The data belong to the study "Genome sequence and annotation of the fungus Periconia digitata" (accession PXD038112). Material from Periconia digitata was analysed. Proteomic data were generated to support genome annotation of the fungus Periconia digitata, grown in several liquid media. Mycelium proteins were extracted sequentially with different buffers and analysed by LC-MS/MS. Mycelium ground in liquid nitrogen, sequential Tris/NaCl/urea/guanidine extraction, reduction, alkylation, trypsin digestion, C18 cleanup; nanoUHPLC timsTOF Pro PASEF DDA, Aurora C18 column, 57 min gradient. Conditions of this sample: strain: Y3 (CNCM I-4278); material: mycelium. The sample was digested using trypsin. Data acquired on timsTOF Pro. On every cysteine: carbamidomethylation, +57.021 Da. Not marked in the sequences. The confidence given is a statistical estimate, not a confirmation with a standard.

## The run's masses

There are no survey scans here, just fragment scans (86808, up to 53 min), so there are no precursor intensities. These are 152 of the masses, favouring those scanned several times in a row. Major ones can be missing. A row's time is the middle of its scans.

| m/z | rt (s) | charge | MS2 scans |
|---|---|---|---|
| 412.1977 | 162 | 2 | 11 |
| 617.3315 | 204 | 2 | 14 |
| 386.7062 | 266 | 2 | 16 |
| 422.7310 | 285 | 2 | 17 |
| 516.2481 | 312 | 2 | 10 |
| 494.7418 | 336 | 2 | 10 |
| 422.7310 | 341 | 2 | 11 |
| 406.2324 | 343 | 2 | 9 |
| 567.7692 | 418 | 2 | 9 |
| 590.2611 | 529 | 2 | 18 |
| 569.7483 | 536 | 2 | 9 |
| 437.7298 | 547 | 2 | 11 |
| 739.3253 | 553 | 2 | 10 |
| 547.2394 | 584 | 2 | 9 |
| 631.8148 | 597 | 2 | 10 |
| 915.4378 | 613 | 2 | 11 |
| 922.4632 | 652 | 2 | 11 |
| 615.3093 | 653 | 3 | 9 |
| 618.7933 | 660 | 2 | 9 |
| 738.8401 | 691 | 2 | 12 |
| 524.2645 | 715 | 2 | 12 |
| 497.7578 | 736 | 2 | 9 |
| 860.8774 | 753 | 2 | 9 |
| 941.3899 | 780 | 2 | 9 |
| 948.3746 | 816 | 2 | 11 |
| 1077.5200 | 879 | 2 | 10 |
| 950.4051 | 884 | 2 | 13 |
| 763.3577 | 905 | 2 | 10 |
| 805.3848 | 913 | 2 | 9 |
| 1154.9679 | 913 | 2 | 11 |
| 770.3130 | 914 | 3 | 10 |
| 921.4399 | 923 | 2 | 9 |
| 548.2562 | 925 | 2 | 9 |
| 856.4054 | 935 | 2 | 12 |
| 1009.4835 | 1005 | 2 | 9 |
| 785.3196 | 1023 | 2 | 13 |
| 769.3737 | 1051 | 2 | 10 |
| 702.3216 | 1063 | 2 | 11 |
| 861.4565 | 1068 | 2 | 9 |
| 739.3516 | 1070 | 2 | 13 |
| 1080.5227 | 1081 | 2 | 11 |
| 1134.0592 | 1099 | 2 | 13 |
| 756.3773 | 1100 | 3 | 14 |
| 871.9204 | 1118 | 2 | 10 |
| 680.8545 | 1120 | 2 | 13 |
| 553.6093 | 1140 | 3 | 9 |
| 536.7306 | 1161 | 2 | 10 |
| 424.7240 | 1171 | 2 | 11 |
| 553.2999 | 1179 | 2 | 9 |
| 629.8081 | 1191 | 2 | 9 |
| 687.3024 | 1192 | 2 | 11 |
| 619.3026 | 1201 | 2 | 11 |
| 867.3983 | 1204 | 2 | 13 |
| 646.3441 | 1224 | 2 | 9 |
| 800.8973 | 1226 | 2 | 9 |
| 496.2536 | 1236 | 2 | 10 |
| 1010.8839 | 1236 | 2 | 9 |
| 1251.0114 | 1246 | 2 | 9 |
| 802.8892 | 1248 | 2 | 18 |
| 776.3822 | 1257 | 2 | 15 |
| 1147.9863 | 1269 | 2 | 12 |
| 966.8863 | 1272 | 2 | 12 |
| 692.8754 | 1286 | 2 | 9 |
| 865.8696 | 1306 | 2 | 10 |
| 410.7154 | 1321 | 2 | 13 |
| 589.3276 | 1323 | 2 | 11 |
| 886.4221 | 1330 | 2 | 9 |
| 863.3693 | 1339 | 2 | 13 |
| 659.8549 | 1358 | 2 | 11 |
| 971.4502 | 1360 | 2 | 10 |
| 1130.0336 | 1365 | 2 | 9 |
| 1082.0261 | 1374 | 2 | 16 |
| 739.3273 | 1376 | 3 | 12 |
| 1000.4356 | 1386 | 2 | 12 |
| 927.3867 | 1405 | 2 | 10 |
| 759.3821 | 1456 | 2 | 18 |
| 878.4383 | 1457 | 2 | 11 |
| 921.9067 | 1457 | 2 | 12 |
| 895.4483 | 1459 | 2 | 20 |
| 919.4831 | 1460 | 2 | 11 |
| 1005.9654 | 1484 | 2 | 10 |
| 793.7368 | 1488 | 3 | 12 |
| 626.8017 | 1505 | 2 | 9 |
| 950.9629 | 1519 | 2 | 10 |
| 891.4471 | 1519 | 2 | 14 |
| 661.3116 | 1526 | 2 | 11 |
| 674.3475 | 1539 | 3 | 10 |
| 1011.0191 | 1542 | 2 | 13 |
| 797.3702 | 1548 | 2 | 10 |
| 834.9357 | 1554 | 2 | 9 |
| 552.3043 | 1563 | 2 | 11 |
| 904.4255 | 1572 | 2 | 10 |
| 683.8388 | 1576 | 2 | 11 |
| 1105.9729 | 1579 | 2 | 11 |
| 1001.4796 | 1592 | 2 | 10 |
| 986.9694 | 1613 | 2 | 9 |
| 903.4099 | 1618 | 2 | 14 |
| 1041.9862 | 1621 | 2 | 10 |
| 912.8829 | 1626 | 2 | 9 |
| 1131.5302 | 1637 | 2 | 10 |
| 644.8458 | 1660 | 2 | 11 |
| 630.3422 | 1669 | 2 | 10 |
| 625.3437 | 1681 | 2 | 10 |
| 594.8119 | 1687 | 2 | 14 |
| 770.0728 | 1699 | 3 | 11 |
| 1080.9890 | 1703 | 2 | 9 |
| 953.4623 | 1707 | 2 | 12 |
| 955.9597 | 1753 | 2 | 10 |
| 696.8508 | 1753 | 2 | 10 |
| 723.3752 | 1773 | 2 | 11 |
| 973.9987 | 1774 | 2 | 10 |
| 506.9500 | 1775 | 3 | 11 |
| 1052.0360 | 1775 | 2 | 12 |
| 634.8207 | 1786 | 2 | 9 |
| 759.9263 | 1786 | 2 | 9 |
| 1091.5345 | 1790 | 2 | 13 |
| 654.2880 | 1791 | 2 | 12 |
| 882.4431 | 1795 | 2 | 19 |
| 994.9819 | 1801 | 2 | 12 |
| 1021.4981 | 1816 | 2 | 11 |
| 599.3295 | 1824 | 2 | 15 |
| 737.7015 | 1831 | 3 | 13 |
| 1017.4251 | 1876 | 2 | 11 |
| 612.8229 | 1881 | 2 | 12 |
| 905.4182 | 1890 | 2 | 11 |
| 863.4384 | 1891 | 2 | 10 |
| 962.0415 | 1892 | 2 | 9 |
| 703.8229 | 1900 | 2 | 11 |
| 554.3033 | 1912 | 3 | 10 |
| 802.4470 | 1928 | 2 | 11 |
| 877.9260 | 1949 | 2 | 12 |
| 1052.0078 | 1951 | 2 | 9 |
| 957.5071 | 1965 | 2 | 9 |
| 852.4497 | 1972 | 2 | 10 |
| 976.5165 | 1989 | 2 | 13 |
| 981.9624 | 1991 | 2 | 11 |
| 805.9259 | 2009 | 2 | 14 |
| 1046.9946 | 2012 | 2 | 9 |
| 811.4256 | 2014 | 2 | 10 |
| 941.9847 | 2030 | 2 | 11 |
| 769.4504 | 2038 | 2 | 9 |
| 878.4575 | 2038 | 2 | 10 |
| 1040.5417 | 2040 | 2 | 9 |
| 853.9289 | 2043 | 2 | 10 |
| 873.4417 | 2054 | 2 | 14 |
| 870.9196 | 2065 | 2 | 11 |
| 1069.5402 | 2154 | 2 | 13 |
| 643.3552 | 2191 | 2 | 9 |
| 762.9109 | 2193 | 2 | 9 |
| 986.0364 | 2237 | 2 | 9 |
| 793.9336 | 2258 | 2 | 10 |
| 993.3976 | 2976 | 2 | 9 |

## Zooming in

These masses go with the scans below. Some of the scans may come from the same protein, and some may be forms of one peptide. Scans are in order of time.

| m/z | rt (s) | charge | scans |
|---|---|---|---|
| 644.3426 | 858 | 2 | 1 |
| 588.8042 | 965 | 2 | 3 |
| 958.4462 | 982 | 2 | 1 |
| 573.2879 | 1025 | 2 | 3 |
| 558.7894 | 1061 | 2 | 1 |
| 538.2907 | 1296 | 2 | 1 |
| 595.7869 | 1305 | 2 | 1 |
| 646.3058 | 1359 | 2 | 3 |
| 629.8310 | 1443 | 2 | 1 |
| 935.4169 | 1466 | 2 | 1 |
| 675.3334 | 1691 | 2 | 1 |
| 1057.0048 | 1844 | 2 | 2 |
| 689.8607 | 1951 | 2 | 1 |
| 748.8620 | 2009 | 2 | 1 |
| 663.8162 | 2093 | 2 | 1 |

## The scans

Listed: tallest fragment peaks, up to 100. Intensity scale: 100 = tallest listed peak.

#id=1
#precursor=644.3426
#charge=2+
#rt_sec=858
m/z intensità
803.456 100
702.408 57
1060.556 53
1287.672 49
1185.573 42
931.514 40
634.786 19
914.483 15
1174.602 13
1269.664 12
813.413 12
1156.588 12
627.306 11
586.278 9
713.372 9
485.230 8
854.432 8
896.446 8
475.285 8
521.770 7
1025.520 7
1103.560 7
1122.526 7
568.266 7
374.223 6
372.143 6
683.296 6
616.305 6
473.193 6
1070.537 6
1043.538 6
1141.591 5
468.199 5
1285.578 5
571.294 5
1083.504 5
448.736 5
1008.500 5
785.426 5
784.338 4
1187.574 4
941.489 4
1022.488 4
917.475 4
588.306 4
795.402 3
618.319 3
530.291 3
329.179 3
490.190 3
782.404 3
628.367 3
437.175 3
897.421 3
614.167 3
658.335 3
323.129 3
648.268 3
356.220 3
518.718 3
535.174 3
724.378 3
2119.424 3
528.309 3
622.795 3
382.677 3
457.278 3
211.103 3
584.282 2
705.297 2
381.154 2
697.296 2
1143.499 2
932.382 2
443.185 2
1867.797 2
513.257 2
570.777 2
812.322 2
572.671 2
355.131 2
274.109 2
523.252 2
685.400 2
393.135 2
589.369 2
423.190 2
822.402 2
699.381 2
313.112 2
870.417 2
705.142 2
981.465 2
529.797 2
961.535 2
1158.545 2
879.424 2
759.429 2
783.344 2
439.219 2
Proposed peptides:
* LNEQTGGLTQVK - 0.99
Source protein: Presequence protease, mitochondrial (PDIGIT_LOCUS15026, A0A9W4XX29)
Ions assigned: [(803.456, "y8"), (702.408, "y7"), (1060.556, "y10"), (931.514, "y9"), (914.483, "y9-NH3"), (1174.602, "y11"), (813.413, "b8"), (1156.588, "y11-H2O"), (586.278, "b5"), (485.230, "b4"), (896.446, "b9-H2O"), (475.285, "y4"), (521.770, "y10-H2O(2+)"), (568.266, "b5-H2O"), (683.296, "b7-NH3"), (473.193, "internal NEQT"), (1043.538, "y10-NH3"), (1141.591, "b11"), (468.199, "b4-NH3"), (795.402, "b8-H2O"), (329.179, "a3"), (628.367, "y6-NH3"), (897.421, "b9-NH3"), (457.278, "y4-H2O"), (211.103, "b2-NH3")]

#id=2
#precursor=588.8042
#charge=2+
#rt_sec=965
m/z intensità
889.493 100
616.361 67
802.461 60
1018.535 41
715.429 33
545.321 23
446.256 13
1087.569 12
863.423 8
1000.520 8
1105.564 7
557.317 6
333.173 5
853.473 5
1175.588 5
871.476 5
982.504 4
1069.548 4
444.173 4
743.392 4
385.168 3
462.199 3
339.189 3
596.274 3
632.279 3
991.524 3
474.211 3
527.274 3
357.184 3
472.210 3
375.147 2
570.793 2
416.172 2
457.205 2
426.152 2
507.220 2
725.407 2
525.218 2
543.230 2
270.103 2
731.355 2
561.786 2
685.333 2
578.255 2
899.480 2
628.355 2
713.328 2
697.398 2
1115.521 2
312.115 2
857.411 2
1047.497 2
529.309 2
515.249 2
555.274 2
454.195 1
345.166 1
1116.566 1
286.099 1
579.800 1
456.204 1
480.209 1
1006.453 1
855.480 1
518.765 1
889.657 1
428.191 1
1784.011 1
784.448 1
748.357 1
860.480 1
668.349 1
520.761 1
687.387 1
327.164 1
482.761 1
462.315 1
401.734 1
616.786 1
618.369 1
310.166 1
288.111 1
Proposed peptides:
* ASESSVAVLGEK - 0.99
Source protein: Presequence protease, mitochondrial (PDIGIT_LOCUS15026, A0A9W4XX29)
Ions assigned: [(889.493, "y9"), (616.361, "y6"), (802.461, "y8"), (1018.535, "y10"), (715.429, "y7"), (545.321, "y5"), (446.256, "y4"), (1000.520, "y10-H2O"), (1105.564, "y11"), (333.173, "y3"), (871.476, "y9-H2O"), (444.173, "b5-H2O"), (632.279, "b7"), (375.147, "b4"), (543.230, "b6-H2O"), (270.103, "b3-H2O"), (731.355, "b8"), (579.800, "prec-H2O(2+)"), (784.448, "y8-H2O"), (401.734, "y8(2+)")]

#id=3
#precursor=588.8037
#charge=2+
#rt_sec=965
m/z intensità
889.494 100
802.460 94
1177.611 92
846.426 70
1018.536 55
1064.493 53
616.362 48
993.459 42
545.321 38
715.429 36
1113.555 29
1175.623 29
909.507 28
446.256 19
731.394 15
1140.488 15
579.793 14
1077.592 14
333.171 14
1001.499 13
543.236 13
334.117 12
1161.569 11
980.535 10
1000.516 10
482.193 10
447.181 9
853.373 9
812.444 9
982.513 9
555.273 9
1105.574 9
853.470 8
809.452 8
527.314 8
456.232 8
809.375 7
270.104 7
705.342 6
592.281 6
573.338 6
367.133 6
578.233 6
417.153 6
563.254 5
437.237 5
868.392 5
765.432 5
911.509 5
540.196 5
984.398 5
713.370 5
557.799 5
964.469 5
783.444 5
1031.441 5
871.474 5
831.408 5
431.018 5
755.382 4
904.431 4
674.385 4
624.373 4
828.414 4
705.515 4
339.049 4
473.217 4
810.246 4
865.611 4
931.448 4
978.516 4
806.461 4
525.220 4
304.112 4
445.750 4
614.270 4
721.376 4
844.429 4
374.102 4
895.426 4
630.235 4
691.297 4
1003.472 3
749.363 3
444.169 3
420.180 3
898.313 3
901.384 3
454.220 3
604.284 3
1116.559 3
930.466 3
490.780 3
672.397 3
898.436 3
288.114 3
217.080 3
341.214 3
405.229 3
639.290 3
The same precursor as scan 2 and at about the same time. The peaks in common include scan 2's y4, y5, y6, y7, y8, y9, y10 and y11.
Proposed peptides:
* ASESSVAVLGEK - 0.99
Source protein: Presequence protease, mitochondrial (PDIGIT_LOCUS15026, A0A9W4XX29)
Ions assigned: [(889.494, "y9"), (802.460, "y8"), (1018.536, "y10"), (616.362, "y6"), (545.321, "y5"), (715.429, "y7"), (446.256, "y4"), (579.793, "prec-H2O(2+)"), (333.171, "y3"), (1001.499, "y10-NH3"), (543.236, "b6-H2O"), (1000.516, "y10-H2O"), (1105.574, "y11"), (527.314, "y5-H2O"), (270.104, "b3-H2O"), (871.474, "y9-H2O"), (304.112, "internal SES"), (614.270, "b7-H2O"), (844.429, "b9"), (444.169, "b5-H2O"), (288.114, "b3"), (341.214, "internal AVLG")]

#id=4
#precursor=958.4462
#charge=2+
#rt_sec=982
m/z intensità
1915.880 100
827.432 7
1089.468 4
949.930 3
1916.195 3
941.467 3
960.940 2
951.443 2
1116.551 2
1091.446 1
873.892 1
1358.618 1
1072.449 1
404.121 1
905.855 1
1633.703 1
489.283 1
Proposed peptides:
* VALNCGGESSNPNQEALR - 0.60
Source protein: Presequence protease, mitochondrial (PDIGIT_LOCUS15026, A0A9W4XX29), if the peptide is right
Ions assigned: [(827.432, "y7"), (1089.468, "b11"), (949.930, "prec-NH3(2+)"), (941.467, "y8"), (1358.618, "y13"), (1072.449, "b11-NH3")]

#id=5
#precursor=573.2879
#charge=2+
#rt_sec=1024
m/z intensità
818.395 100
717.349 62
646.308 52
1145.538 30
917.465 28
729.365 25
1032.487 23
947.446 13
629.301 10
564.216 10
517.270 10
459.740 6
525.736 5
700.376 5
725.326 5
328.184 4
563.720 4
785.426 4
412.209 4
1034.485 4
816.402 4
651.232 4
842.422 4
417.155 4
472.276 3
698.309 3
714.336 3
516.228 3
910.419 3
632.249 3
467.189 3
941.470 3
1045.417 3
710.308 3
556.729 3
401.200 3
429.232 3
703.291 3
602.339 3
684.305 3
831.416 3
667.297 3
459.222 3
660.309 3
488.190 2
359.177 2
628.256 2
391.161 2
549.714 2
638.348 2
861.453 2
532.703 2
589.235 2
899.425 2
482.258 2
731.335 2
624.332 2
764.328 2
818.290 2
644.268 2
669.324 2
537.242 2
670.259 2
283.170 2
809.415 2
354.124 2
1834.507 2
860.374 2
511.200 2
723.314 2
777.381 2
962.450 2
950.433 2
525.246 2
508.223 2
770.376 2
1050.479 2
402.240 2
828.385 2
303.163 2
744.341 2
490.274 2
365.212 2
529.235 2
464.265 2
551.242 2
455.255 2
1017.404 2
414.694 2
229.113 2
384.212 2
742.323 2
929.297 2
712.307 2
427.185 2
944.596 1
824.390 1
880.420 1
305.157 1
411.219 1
Proposed peptides:
* LDVTAEDVQR - 0.99
Source protein: Presequence protease, mitochondrial (PDIGIT_LOCUS15026, A0A9W4XX29)
Ions assigned: [(818.395, "y7"), (717.349, "y6"), (646.308, "y5"), (917.465, "y8"), (1032.487, "y9"), (517.270, "y4"), (328.184, "b3"), (401.200, "internal VTAE"), (429.232, "b4"), (359.177, "y6(2+)"), (482.258, "b5-H2O"), (402.240, "y3"), (744.341, "b7"), (229.113, "b2"), (411.219, "b4-H2O")]

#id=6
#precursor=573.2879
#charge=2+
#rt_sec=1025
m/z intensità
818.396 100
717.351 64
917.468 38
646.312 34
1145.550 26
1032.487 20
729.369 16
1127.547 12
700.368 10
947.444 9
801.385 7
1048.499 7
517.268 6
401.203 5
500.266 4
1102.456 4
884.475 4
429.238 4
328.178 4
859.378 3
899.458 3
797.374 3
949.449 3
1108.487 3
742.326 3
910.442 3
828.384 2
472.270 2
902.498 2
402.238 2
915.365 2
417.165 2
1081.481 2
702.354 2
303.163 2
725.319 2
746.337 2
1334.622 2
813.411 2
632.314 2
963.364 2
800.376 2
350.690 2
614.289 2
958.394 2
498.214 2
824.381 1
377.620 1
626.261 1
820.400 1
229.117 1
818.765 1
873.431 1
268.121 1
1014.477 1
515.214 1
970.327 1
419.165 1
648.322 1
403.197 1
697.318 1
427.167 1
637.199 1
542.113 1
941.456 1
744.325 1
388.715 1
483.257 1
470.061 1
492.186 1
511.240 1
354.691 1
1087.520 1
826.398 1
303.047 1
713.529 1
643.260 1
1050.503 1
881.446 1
Same precursor as scan 5 and at about the same time. The peaks in common include that scan's b7, y3, y4, y5, y6, y7, y8 and y9.
Proposed peptides:
* LDVTAEDVQR - 0.99
Source protein: Presequence protease, mitochondrial (PDIGIT_LOCUS15026, A0A9W4XX29)
Ions assigned: [(818.396, "y7"), (717.351, "y6"), (917.468, "y8"), (646.312, "y5"), (1032.487, "y9"), (801.385, "y7-NH3"), (517.268, "y4"), (401.203, "internal VTAE"), (500.266, "b5"), (429.238, "b4"), (899.458, "y8-H2O"), (402.238, "y3"), (800.376, "y7-H2O"), (229.117, "b2"), (1014.477, "y9-H2O"), (744.325, "b7")]

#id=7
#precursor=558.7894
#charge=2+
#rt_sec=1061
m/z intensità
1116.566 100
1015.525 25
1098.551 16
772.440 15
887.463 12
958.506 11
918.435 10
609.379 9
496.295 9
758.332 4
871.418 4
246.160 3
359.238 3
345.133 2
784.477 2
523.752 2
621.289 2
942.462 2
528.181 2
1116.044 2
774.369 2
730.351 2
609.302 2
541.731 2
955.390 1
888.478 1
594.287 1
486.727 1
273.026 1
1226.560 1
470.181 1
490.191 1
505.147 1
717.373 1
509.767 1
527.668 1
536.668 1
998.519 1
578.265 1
Proposed peptides:
* TGADYLHIAR - 0.99
Source protein: Presequence protease, mitochondrial (PDIGIT_LOCUS15026, A0A9W4XX29)
Ions assigned: [(1116.566, "prec"), (1015.525, "y9"), (772.440, "y6"), (887.463, "y7"), (958.506, "y8"), (609.379, "y5"), (496.295, "y4"), (758.332, "b7"), (871.418, "b8"), (359.238, "y3"), (345.133, "b4"), (621.289, "b6"), (942.462, "b9"), (730.351, "a7"), (490.191, "b5-H2O")]

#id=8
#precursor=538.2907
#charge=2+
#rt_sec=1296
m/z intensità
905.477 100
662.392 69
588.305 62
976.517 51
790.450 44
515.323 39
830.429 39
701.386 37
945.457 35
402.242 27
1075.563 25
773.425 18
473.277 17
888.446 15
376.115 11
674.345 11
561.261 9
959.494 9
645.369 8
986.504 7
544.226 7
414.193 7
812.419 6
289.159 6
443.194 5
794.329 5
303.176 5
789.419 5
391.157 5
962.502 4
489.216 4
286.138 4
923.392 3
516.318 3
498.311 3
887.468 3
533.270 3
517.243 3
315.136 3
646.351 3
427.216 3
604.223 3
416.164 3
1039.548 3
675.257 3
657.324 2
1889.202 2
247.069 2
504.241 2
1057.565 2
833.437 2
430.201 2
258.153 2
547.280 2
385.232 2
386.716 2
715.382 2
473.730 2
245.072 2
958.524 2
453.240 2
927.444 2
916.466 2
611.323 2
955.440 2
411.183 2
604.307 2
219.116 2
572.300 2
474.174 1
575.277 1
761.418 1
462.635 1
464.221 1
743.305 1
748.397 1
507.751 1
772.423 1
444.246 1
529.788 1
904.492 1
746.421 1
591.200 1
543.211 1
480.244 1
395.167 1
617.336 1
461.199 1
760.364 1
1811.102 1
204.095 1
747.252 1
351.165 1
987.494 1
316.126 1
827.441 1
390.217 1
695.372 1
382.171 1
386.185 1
Proposed peptides:
* VADQFLVQR - 0.99
Source protein: Presequence protease, mitochondrial (PDIGIT_LOCUS15026, A0A9W4XX29)
Ions assigned: [(905.477, "y7"), (662.392, "y5"), (976.517, "y8"), (790.450, "y6"), (515.323, "y4"), (402.242, "y3"), (773.425, "b7"), (888.446, "y7-NH3"), (674.345, "b6"), (561.261, "b5"), (959.494, "y8-NH3"), (645.369, "y5-NH3"), (544.226, "b5-NH3"), (414.193, "b4"), (303.176, "y2"), (391.157, "internal DQF"), (286.138, "b3"), (887.468, "y7-H2O"), (533.270, "a5"), (646.351, "a6"), (657.324, "b6-NH3"), (504.241, "internal DQFL"), (453.240, "y7(2+)"), (529.788, "prec-NH3(2+)"), (480.244, "y8-NH3(2+)")]

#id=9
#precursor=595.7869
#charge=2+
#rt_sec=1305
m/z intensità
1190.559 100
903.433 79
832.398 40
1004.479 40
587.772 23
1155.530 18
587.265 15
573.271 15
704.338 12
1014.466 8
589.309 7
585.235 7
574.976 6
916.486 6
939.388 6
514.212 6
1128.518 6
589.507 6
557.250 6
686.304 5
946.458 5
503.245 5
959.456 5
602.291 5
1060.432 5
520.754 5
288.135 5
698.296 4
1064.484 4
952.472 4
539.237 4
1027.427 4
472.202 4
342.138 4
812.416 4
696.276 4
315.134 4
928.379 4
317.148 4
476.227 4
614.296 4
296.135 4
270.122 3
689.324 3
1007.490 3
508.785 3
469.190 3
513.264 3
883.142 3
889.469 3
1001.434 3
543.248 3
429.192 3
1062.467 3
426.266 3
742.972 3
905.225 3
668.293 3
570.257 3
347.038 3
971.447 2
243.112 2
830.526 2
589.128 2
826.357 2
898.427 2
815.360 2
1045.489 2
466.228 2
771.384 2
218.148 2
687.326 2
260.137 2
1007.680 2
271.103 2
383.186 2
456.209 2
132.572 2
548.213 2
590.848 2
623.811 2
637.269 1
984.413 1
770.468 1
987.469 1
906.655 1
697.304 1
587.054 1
Proposed peptides:
* WTAQDLEEAK - 0.99
Source protein: Presequence protease, mitochondrial (PDIGIT_LOCUS15026, A0A9W4XX29)
Ions assigned: [(1190.559, "prec"), (903.433, "y8"), (832.398, "y7"), (1004.479, "y9"), (587.265, "prec-NH3(2+)"), (704.338, "y6"), (589.309, "y5"), (288.135, "b2"), (1027.427, "b9-NH3"), (476.227, "y4"), (270.122, "b2-H2O"), (826.357, "b7-H2O"), (815.360, "y7-NH3"), (218.148, "y2"), (260.137, "a2")]

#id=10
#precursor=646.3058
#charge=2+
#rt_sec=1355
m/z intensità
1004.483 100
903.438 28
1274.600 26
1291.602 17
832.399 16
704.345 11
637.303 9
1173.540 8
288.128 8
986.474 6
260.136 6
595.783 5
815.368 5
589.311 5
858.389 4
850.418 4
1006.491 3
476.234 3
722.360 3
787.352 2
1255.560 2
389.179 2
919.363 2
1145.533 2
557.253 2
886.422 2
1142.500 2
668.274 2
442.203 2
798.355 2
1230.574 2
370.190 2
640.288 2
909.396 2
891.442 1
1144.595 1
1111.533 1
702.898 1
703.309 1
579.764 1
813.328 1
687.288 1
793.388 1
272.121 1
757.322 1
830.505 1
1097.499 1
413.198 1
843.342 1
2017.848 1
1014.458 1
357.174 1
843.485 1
Against scan 9, the neutral mass is about 101.04 Da heavier. Recurring here: scan 9's y4, y5, y6, y7, y8 and y9. Moved by the same mass: that scan's b2 to 389.179 (b3 here).
Proposed peptides:
* TWTAQDLEEAK - 0.99
Source protein: Presequence protease, mitochondrial (PDIGIT_LOCUS15026, A0A9W4XX29)
Ions assigned: [(1004.483, "y9"), (903.438, "y8"), (1291.602, "prec"), (832.399, "y7"), (704.345, "y6"), (637.303, "prec-H2O(2+)"), (1173.540, "y10-NH3"), (288.128, "b2"), (986.474, "y9-H2O"), (260.136, "a2"), (595.783, "y10(2+)"), (815.368, "y7-NH3"), (589.311, "y5"), (476.234, "y4"), (389.179, "b3"), (886.422, "y8-NH3"), (442.203, "b4-H2O"), (703.309, "b6"), (357.174, "internal QDL")]

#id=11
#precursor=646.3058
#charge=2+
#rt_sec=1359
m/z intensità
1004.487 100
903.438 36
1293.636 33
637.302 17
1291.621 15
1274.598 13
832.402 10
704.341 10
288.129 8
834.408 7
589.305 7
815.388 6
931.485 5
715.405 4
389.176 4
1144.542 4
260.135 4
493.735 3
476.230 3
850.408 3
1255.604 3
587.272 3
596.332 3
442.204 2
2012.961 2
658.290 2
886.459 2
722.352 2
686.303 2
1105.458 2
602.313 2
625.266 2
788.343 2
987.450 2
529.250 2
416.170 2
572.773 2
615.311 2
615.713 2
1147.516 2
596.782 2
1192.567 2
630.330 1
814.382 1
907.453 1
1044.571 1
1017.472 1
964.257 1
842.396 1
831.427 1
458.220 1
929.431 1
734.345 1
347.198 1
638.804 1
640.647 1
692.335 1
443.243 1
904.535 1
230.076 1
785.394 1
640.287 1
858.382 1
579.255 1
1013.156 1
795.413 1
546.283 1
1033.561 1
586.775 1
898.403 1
The same precursor as scan 10 and at about the same time. The peaks in common include that scan's b2, b3, y4, y5, y6, y7, y8 and y9.
Proposed peptides:
* TWTAQDLEEAK - 0.99
Source protein: Presequence protease, mitochondrial (PDIGIT_LOCUS15026, A0A9W4XX29)
Ions assigned: [(1004.487, "y9"), (903.438, "y8"), (637.302, "prec-H2O(2+)"), (832.402, "y7"), (704.341, "y6"), (288.129, "b2"), (589.305, "y5"), (815.388, "y7-NH3"), (389.176, "b3"), (260.135, "a2"), (493.735, "y9-H2O(2+)"), (476.230, "y4"), (587.272, "y10-NH3(2+)"), (442.204, "b4-H2O"), (987.450, "y9-NH3"), (814.382, "y7-H2O"), (458.220, "y4-H2O"), (347.198, "y3"), (586.775, "y10-H2O(2+)")]

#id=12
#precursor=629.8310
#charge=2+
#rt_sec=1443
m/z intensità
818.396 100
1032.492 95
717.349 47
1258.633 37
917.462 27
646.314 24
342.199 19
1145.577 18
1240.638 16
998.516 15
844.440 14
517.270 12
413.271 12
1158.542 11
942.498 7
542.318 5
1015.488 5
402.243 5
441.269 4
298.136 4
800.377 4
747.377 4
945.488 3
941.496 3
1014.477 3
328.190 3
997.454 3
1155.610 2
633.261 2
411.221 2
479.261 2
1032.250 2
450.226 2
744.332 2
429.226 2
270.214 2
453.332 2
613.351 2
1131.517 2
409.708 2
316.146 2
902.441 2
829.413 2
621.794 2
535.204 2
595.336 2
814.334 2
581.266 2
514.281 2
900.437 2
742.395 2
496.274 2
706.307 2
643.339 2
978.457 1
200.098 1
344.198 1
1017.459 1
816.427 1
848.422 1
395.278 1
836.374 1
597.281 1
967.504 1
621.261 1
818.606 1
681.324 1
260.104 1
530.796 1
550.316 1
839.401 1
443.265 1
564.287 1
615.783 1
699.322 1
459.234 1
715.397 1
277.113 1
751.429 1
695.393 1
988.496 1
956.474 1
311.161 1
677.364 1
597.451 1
Relative to scan 5, this peptide measures about 113.09 Da heavier. Shared peaks include scan 5's y3, y4, y5, y6, y7, y8 and y9. Moved by the same mass: that scan's b2 to 342.199 (b3 here), b3 to 441.269 (b4 here), b4 to 542.318 (b5 here).
Proposed peptides:
* LLDVTAEDVQR - 0.99
Source protein: Presequence protease, mitochondrial (PDIGIT_LOCUS15026, A0A9W4XX29)
Ions assigned: [(818.396, "y7"), (1032.492, "y9"), (717.349, "y6"), (917.462, "y8"), (646.314, "y5"), (342.199, "b3"), (1145.577, "y10"), (517.270, "y4"), (413.271, "a4"), (542.318, "b5"), (402.243, "y3"), (441.269, "b4"), (298.136, "internal DVT-H2O"), (800.377, "y7-H2O"), (1014.477, "y9-H2O"), (450.226, "y8-H2O(2+)"), (613.351, "b6"), (409.708, "y7(2+)"), (316.146, "internal DVT"), (595.336, "b6-H2O"), (900.437, "y8-NH3"), (742.395, "b7"), (839.401, "b8-H2O"), (564.287, "y10-H2O(2+)"), (459.234, "y8(2+)"), (956.474, "b9")]

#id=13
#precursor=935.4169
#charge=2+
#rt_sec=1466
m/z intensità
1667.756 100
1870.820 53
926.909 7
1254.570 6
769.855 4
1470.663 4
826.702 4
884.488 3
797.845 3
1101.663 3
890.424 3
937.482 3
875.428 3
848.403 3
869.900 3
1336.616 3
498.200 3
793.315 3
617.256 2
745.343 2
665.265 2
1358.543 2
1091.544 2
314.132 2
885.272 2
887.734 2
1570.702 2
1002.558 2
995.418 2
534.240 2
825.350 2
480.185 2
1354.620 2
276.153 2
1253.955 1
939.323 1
Proposed peptides:
* MAPSETYSQELVEEEK - 0.99
Source protein: Presequence protease, mitochondrial (PDIGIT_LOCUS15026, A0A9W4XX29)
Ions assigned: [(1667.756, "y14"), (926.909, "prec-NH3(2+)"), (875.428, "y7"), (869.900, "y15(2+)"), (1336.616, "b12"), (498.200, "b5-H2O"), (617.256, "b6"), (314.132, "internal PSE"), (1570.702, "y13"), (995.418, "b9"), (534.240, "y4"), (1354.620, "y11"), (276.153, "y2")]

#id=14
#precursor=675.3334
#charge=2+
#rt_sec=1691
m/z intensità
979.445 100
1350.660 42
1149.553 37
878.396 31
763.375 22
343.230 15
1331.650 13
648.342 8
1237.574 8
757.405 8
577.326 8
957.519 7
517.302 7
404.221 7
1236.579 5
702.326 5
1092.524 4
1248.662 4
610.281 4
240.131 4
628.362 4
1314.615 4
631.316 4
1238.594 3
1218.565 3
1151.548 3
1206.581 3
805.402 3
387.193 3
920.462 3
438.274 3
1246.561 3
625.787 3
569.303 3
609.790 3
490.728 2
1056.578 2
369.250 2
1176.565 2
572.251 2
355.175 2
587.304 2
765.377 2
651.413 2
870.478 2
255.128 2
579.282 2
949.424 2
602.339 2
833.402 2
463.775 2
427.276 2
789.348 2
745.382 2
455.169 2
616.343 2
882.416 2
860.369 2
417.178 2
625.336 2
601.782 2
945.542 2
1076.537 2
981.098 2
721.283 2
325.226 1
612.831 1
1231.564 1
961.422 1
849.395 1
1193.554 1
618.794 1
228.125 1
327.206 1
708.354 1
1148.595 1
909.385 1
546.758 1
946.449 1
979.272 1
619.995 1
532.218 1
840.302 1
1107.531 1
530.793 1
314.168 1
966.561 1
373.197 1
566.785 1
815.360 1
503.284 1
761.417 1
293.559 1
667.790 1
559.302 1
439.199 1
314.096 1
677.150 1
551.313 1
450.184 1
Proposed peptides:
* LSGITDDMLQTR - 0.99
Source protein: Presequence protease, mitochondrial (PDIGIT_LOCUS15026, A0A9W4XX29)
Ions assigned: [(979.445, "y8"), (1149.553, "y10"), (878.396, "y7"), (763.375, "y6"), (648.342, "y5"), (517.302, "y4"), (404.221, "y3"), (1236.579, "y11"), (702.326, "b7"), (1092.524, "y9"), (610.281, "y11-NH3(2+)"), (240.131, "b3-H2O"), (631.316, "y5-NH3"), (1218.565, "y11-H2O"), (387.193, "y3-NH3"), (609.790, "y11-H2O(2+)"), (587.304, "b6"), (961.422, "y8-H2O"), (618.794, "y11(2+)"), (546.758, "y9(2+)"), (946.449, "b9"), (815.360, "b8-H2O"), (559.302, "a6")]

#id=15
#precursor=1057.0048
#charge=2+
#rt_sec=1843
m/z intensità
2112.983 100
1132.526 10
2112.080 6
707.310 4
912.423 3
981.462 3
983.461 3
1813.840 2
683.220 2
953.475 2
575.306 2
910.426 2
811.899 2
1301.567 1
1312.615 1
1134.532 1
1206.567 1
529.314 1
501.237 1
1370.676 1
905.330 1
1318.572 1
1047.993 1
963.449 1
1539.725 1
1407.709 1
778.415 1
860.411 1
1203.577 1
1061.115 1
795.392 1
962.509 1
Proposed peptides:
* LSVFQGYDAPQTVSQEGMR - 0.90
Source protein: Presequence protease, mitochondrial (PDIGIT_LOCUS15026, A0A9W4XX29)
Ions assigned: [(2112.983, "prec"), (1132.526, "y10"), (707.310, "y6"), (981.462, "b9"), (1813.840, "y16"), (575.306, "b5"), (910.426, "b8"), (1301.567, "y12-NH3"), (1206.567, "b11"), (1318.572, "y12"), (1047.993, "prec-H2O(2+)"), (963.449, "b9-H2O"), (1203.577, "y11"), (795.392, "b7")]

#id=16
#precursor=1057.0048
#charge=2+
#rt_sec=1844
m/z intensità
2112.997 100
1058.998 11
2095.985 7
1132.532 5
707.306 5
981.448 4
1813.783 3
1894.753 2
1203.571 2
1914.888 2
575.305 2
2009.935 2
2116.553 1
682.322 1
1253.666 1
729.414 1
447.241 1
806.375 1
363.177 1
Same precursor as scan 15 and at about the same time. The peaks in common include scan 15's b5, b9, y6, y10 and y11.
Proposed peptides:
* LSVFQGYDAPQTVSQEGMR - 0.90
Source protein: Presequence protease, mitochondrial (PDIGIT_LOCUS15026, A0A9W4XX29)
Ions assigned: [(1132.532, "y10"), (707.306, "y6"), (981.448, "b9"), (1813.783, "y16"), (1203.571, "y11"), (575.305, "b5"), (806.375, "y7"), (363.177, "y3")]

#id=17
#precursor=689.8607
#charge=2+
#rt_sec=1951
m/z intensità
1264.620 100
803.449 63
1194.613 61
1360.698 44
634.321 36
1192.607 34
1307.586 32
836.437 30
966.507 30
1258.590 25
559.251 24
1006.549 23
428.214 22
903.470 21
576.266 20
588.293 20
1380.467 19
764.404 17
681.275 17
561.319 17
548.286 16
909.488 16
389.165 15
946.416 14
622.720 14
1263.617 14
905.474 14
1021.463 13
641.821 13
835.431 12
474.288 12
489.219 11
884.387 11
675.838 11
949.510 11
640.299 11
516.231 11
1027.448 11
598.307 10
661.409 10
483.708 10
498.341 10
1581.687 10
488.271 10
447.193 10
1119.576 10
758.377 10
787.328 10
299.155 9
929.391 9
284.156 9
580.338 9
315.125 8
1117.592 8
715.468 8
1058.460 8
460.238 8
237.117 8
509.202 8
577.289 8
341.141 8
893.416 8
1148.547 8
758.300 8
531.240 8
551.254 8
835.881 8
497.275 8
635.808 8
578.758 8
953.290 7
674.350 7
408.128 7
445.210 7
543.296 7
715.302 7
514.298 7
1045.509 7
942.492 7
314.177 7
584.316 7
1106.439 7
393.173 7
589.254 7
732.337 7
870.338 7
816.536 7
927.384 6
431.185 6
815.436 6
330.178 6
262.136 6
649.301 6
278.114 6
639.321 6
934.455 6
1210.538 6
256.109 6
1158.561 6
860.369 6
Proposed peptides:
* LAGGNYLESLVDK - 0.80
Source protein: Presequence protease, mitochondrial (PDIGIT_LOCUS15026, A0A9W4XX29), if the peptide is right
Ions assigned: [(803.449, "y7"), (1194.613, "y11"), (966.507, "y8"), (559.251, "b6-NH3"), (576.266, "b6"), (561.319, "y5"), (474.288, "y4"), (1119.576, "y10-H2O"), (1117.592, "b11"), (262.136, "y2")]

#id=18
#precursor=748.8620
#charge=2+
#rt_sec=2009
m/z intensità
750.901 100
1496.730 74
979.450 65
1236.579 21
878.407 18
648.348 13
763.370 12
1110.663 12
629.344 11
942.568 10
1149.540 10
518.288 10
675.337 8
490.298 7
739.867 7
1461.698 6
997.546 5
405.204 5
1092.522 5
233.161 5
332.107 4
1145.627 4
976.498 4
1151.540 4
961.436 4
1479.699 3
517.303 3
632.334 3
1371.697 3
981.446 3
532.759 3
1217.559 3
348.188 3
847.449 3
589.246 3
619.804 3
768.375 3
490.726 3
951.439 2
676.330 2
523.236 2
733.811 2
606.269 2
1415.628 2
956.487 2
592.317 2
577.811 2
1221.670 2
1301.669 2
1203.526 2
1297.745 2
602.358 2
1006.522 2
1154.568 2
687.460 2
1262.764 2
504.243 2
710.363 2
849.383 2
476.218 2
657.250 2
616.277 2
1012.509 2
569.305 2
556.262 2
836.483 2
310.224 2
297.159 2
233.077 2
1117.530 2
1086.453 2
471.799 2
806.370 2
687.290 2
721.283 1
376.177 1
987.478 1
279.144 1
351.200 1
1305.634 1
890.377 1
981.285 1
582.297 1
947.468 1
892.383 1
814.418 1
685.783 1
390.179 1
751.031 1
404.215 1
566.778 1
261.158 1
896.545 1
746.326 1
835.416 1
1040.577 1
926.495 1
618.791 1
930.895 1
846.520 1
Against scan 14, this peptide measures about 147.06 Da heavier. Recurring here: that scan's y5, y6, y7, y8, y9, y10, y11 and y11(2+). Moved by the same mass: that scan's b7 to 849.383 (b8 here).
Proposed peptides:
* FLSGITDDMLQTR - 0.99
Source protein: Presequence protease, mitochondrial (PDIGIT_LOCUS15026, A0A9W4XX29)
Ions assigned: [(1496.730, "prec"), (979.450, "y8"), (1236.579, "y11"), (878.407, "y7"), (648.348, "y5"), (763.370, "y6"), (1149.540, "y10"), (518.288, "b5"), (675.337, "y12(2+)"), (490.298, "a5"), (739.867, "prec-H2O(2+)"), (405.204, "b4"), (1092.522, "y9"), (233.161, "a2"), (332.107, "internal TDD"), (961.436, "y8-H2O"), (517.303, "y4"), (348.188, "b3"), (849.383, "b8"), (404.215, "y3"), (566.778, "y10-NH3(2+)"), (261.158, "b2"), (618.791, "y11(2+)")]

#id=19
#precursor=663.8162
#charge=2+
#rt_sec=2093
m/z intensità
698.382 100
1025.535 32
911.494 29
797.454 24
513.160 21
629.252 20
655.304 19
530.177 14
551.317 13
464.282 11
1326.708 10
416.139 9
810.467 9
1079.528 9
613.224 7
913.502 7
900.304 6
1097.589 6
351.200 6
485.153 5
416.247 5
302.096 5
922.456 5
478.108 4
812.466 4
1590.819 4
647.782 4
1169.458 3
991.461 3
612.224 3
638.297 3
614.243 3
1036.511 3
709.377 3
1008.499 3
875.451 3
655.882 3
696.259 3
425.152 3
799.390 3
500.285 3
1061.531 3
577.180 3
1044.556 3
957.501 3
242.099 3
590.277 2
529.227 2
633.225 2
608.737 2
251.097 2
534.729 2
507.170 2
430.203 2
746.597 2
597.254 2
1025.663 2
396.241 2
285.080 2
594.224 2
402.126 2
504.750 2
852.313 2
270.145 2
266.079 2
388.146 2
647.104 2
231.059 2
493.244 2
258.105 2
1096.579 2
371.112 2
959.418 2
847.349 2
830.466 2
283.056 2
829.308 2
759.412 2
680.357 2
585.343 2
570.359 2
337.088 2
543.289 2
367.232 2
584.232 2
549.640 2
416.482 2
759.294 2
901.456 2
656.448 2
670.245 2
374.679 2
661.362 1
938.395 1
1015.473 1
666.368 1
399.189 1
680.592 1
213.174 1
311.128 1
Proposed peptides:
* DDANNVFSIGFK - 0.99
Source protein: Presequence protease, mitochondrial (PDIGIT_LOCUS15026, A0A9W4XX29)
Ions assigned: [(698.382, "y6"), (1025.535, "y9"), (911.494, "y8"), (797.454, "y7"), (513.160, "b5-NH3"), (629.252, "b6"), (655.304, "prec-NH3(2+)"), (530.177, "b5"), (551.317, "y5"), (464.282, "y4"), (416.139, "b4"), (1079.528, "y10-NH3"), (351.200, "y3"), (302.096, "b3"), (612.224, "b6-NH3"), (1008.499, "y9-NH3"), (504.750, "y9-NH3(2+)"), (388.146, "a4"), (231.059, "b2"), (1096.579, "y10"), (959.418, "b9-NH3"), (759.294, "b7-NH3")]

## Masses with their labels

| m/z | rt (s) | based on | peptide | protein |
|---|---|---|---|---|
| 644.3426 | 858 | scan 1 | LNEQTGGLTQVK | Presequence protease, mitochondrial (A0A9W4XX29) |
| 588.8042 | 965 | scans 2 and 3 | ASESSVAVLGEK | Presequence protease, mitochondrial (A0A9W4XX29) |
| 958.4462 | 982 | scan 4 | VALNCGGESSNPNQEALR (uncertain) | Presequence protease, mitochondrial (A0A9W4XX29), if the peptide is right |
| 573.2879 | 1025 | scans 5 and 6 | LDVTAEDVQR | Presequence protease, mitochondrial (A0A9W4XX29) |
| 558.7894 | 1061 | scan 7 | TGADYLHIAR | Presequence protease, mitochondrial (A0A9W4XX29) |
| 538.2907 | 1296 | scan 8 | VADQFLVQR | Presequence protease, mitochondrial (A0A9W4XX29) |
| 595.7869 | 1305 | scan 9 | WTAQDLEEAK | Presequence protease, mitochondrial (A0A9W4XX29) |
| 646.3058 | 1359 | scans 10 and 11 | TWTAQDLEEAK | Presequence protease, mitochondrial (A0A9W4XX29) |
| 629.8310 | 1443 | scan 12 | LLDVTAEDVQR | Presequence protease, mitochondrial (A0A9W4XX29) |
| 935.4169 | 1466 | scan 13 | MAPSETYSQELVEEEK | Presequence protease, mitochondrial (A0A9W4XX29) |
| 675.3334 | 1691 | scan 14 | LSGITDDMLQTR | Presequence protease, mitochondrial (A0A9W4XX29) |
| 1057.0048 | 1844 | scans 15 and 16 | LSVFQGYDAPQTVSQEGMR | Presequence protease, mitochondrial (A0A9W4XX29) |
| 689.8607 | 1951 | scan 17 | LAGGNYLESLVDK (uncertain) | Presequence protease, mitochondrial (A0A9W4XX29), if the peptide is right |
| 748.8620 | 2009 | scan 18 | FLSGITDDMLQTR | Presequence protease, mitochondrial (A0A9W4XX29) |
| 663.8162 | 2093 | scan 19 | DDANNVFSIGFK | Presequence protease, mitochondrial (A0A9W4XX29) |

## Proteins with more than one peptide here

- Scans 1, 2, 3, 5, 6, 7, 8, 9, 10, 11, 12, 13, 14, 15, 16, 18 and 19: 13 peptides of Presequence protease, mitochondrial (PDIGIT_LOCUS15026, A0A9W4XX29). These scans cover residues 68-89, 500-515, 742-753, 925-954, 956-968 and 972-1003 of its 1040 residues. Scans 4 and 17 may belong here too.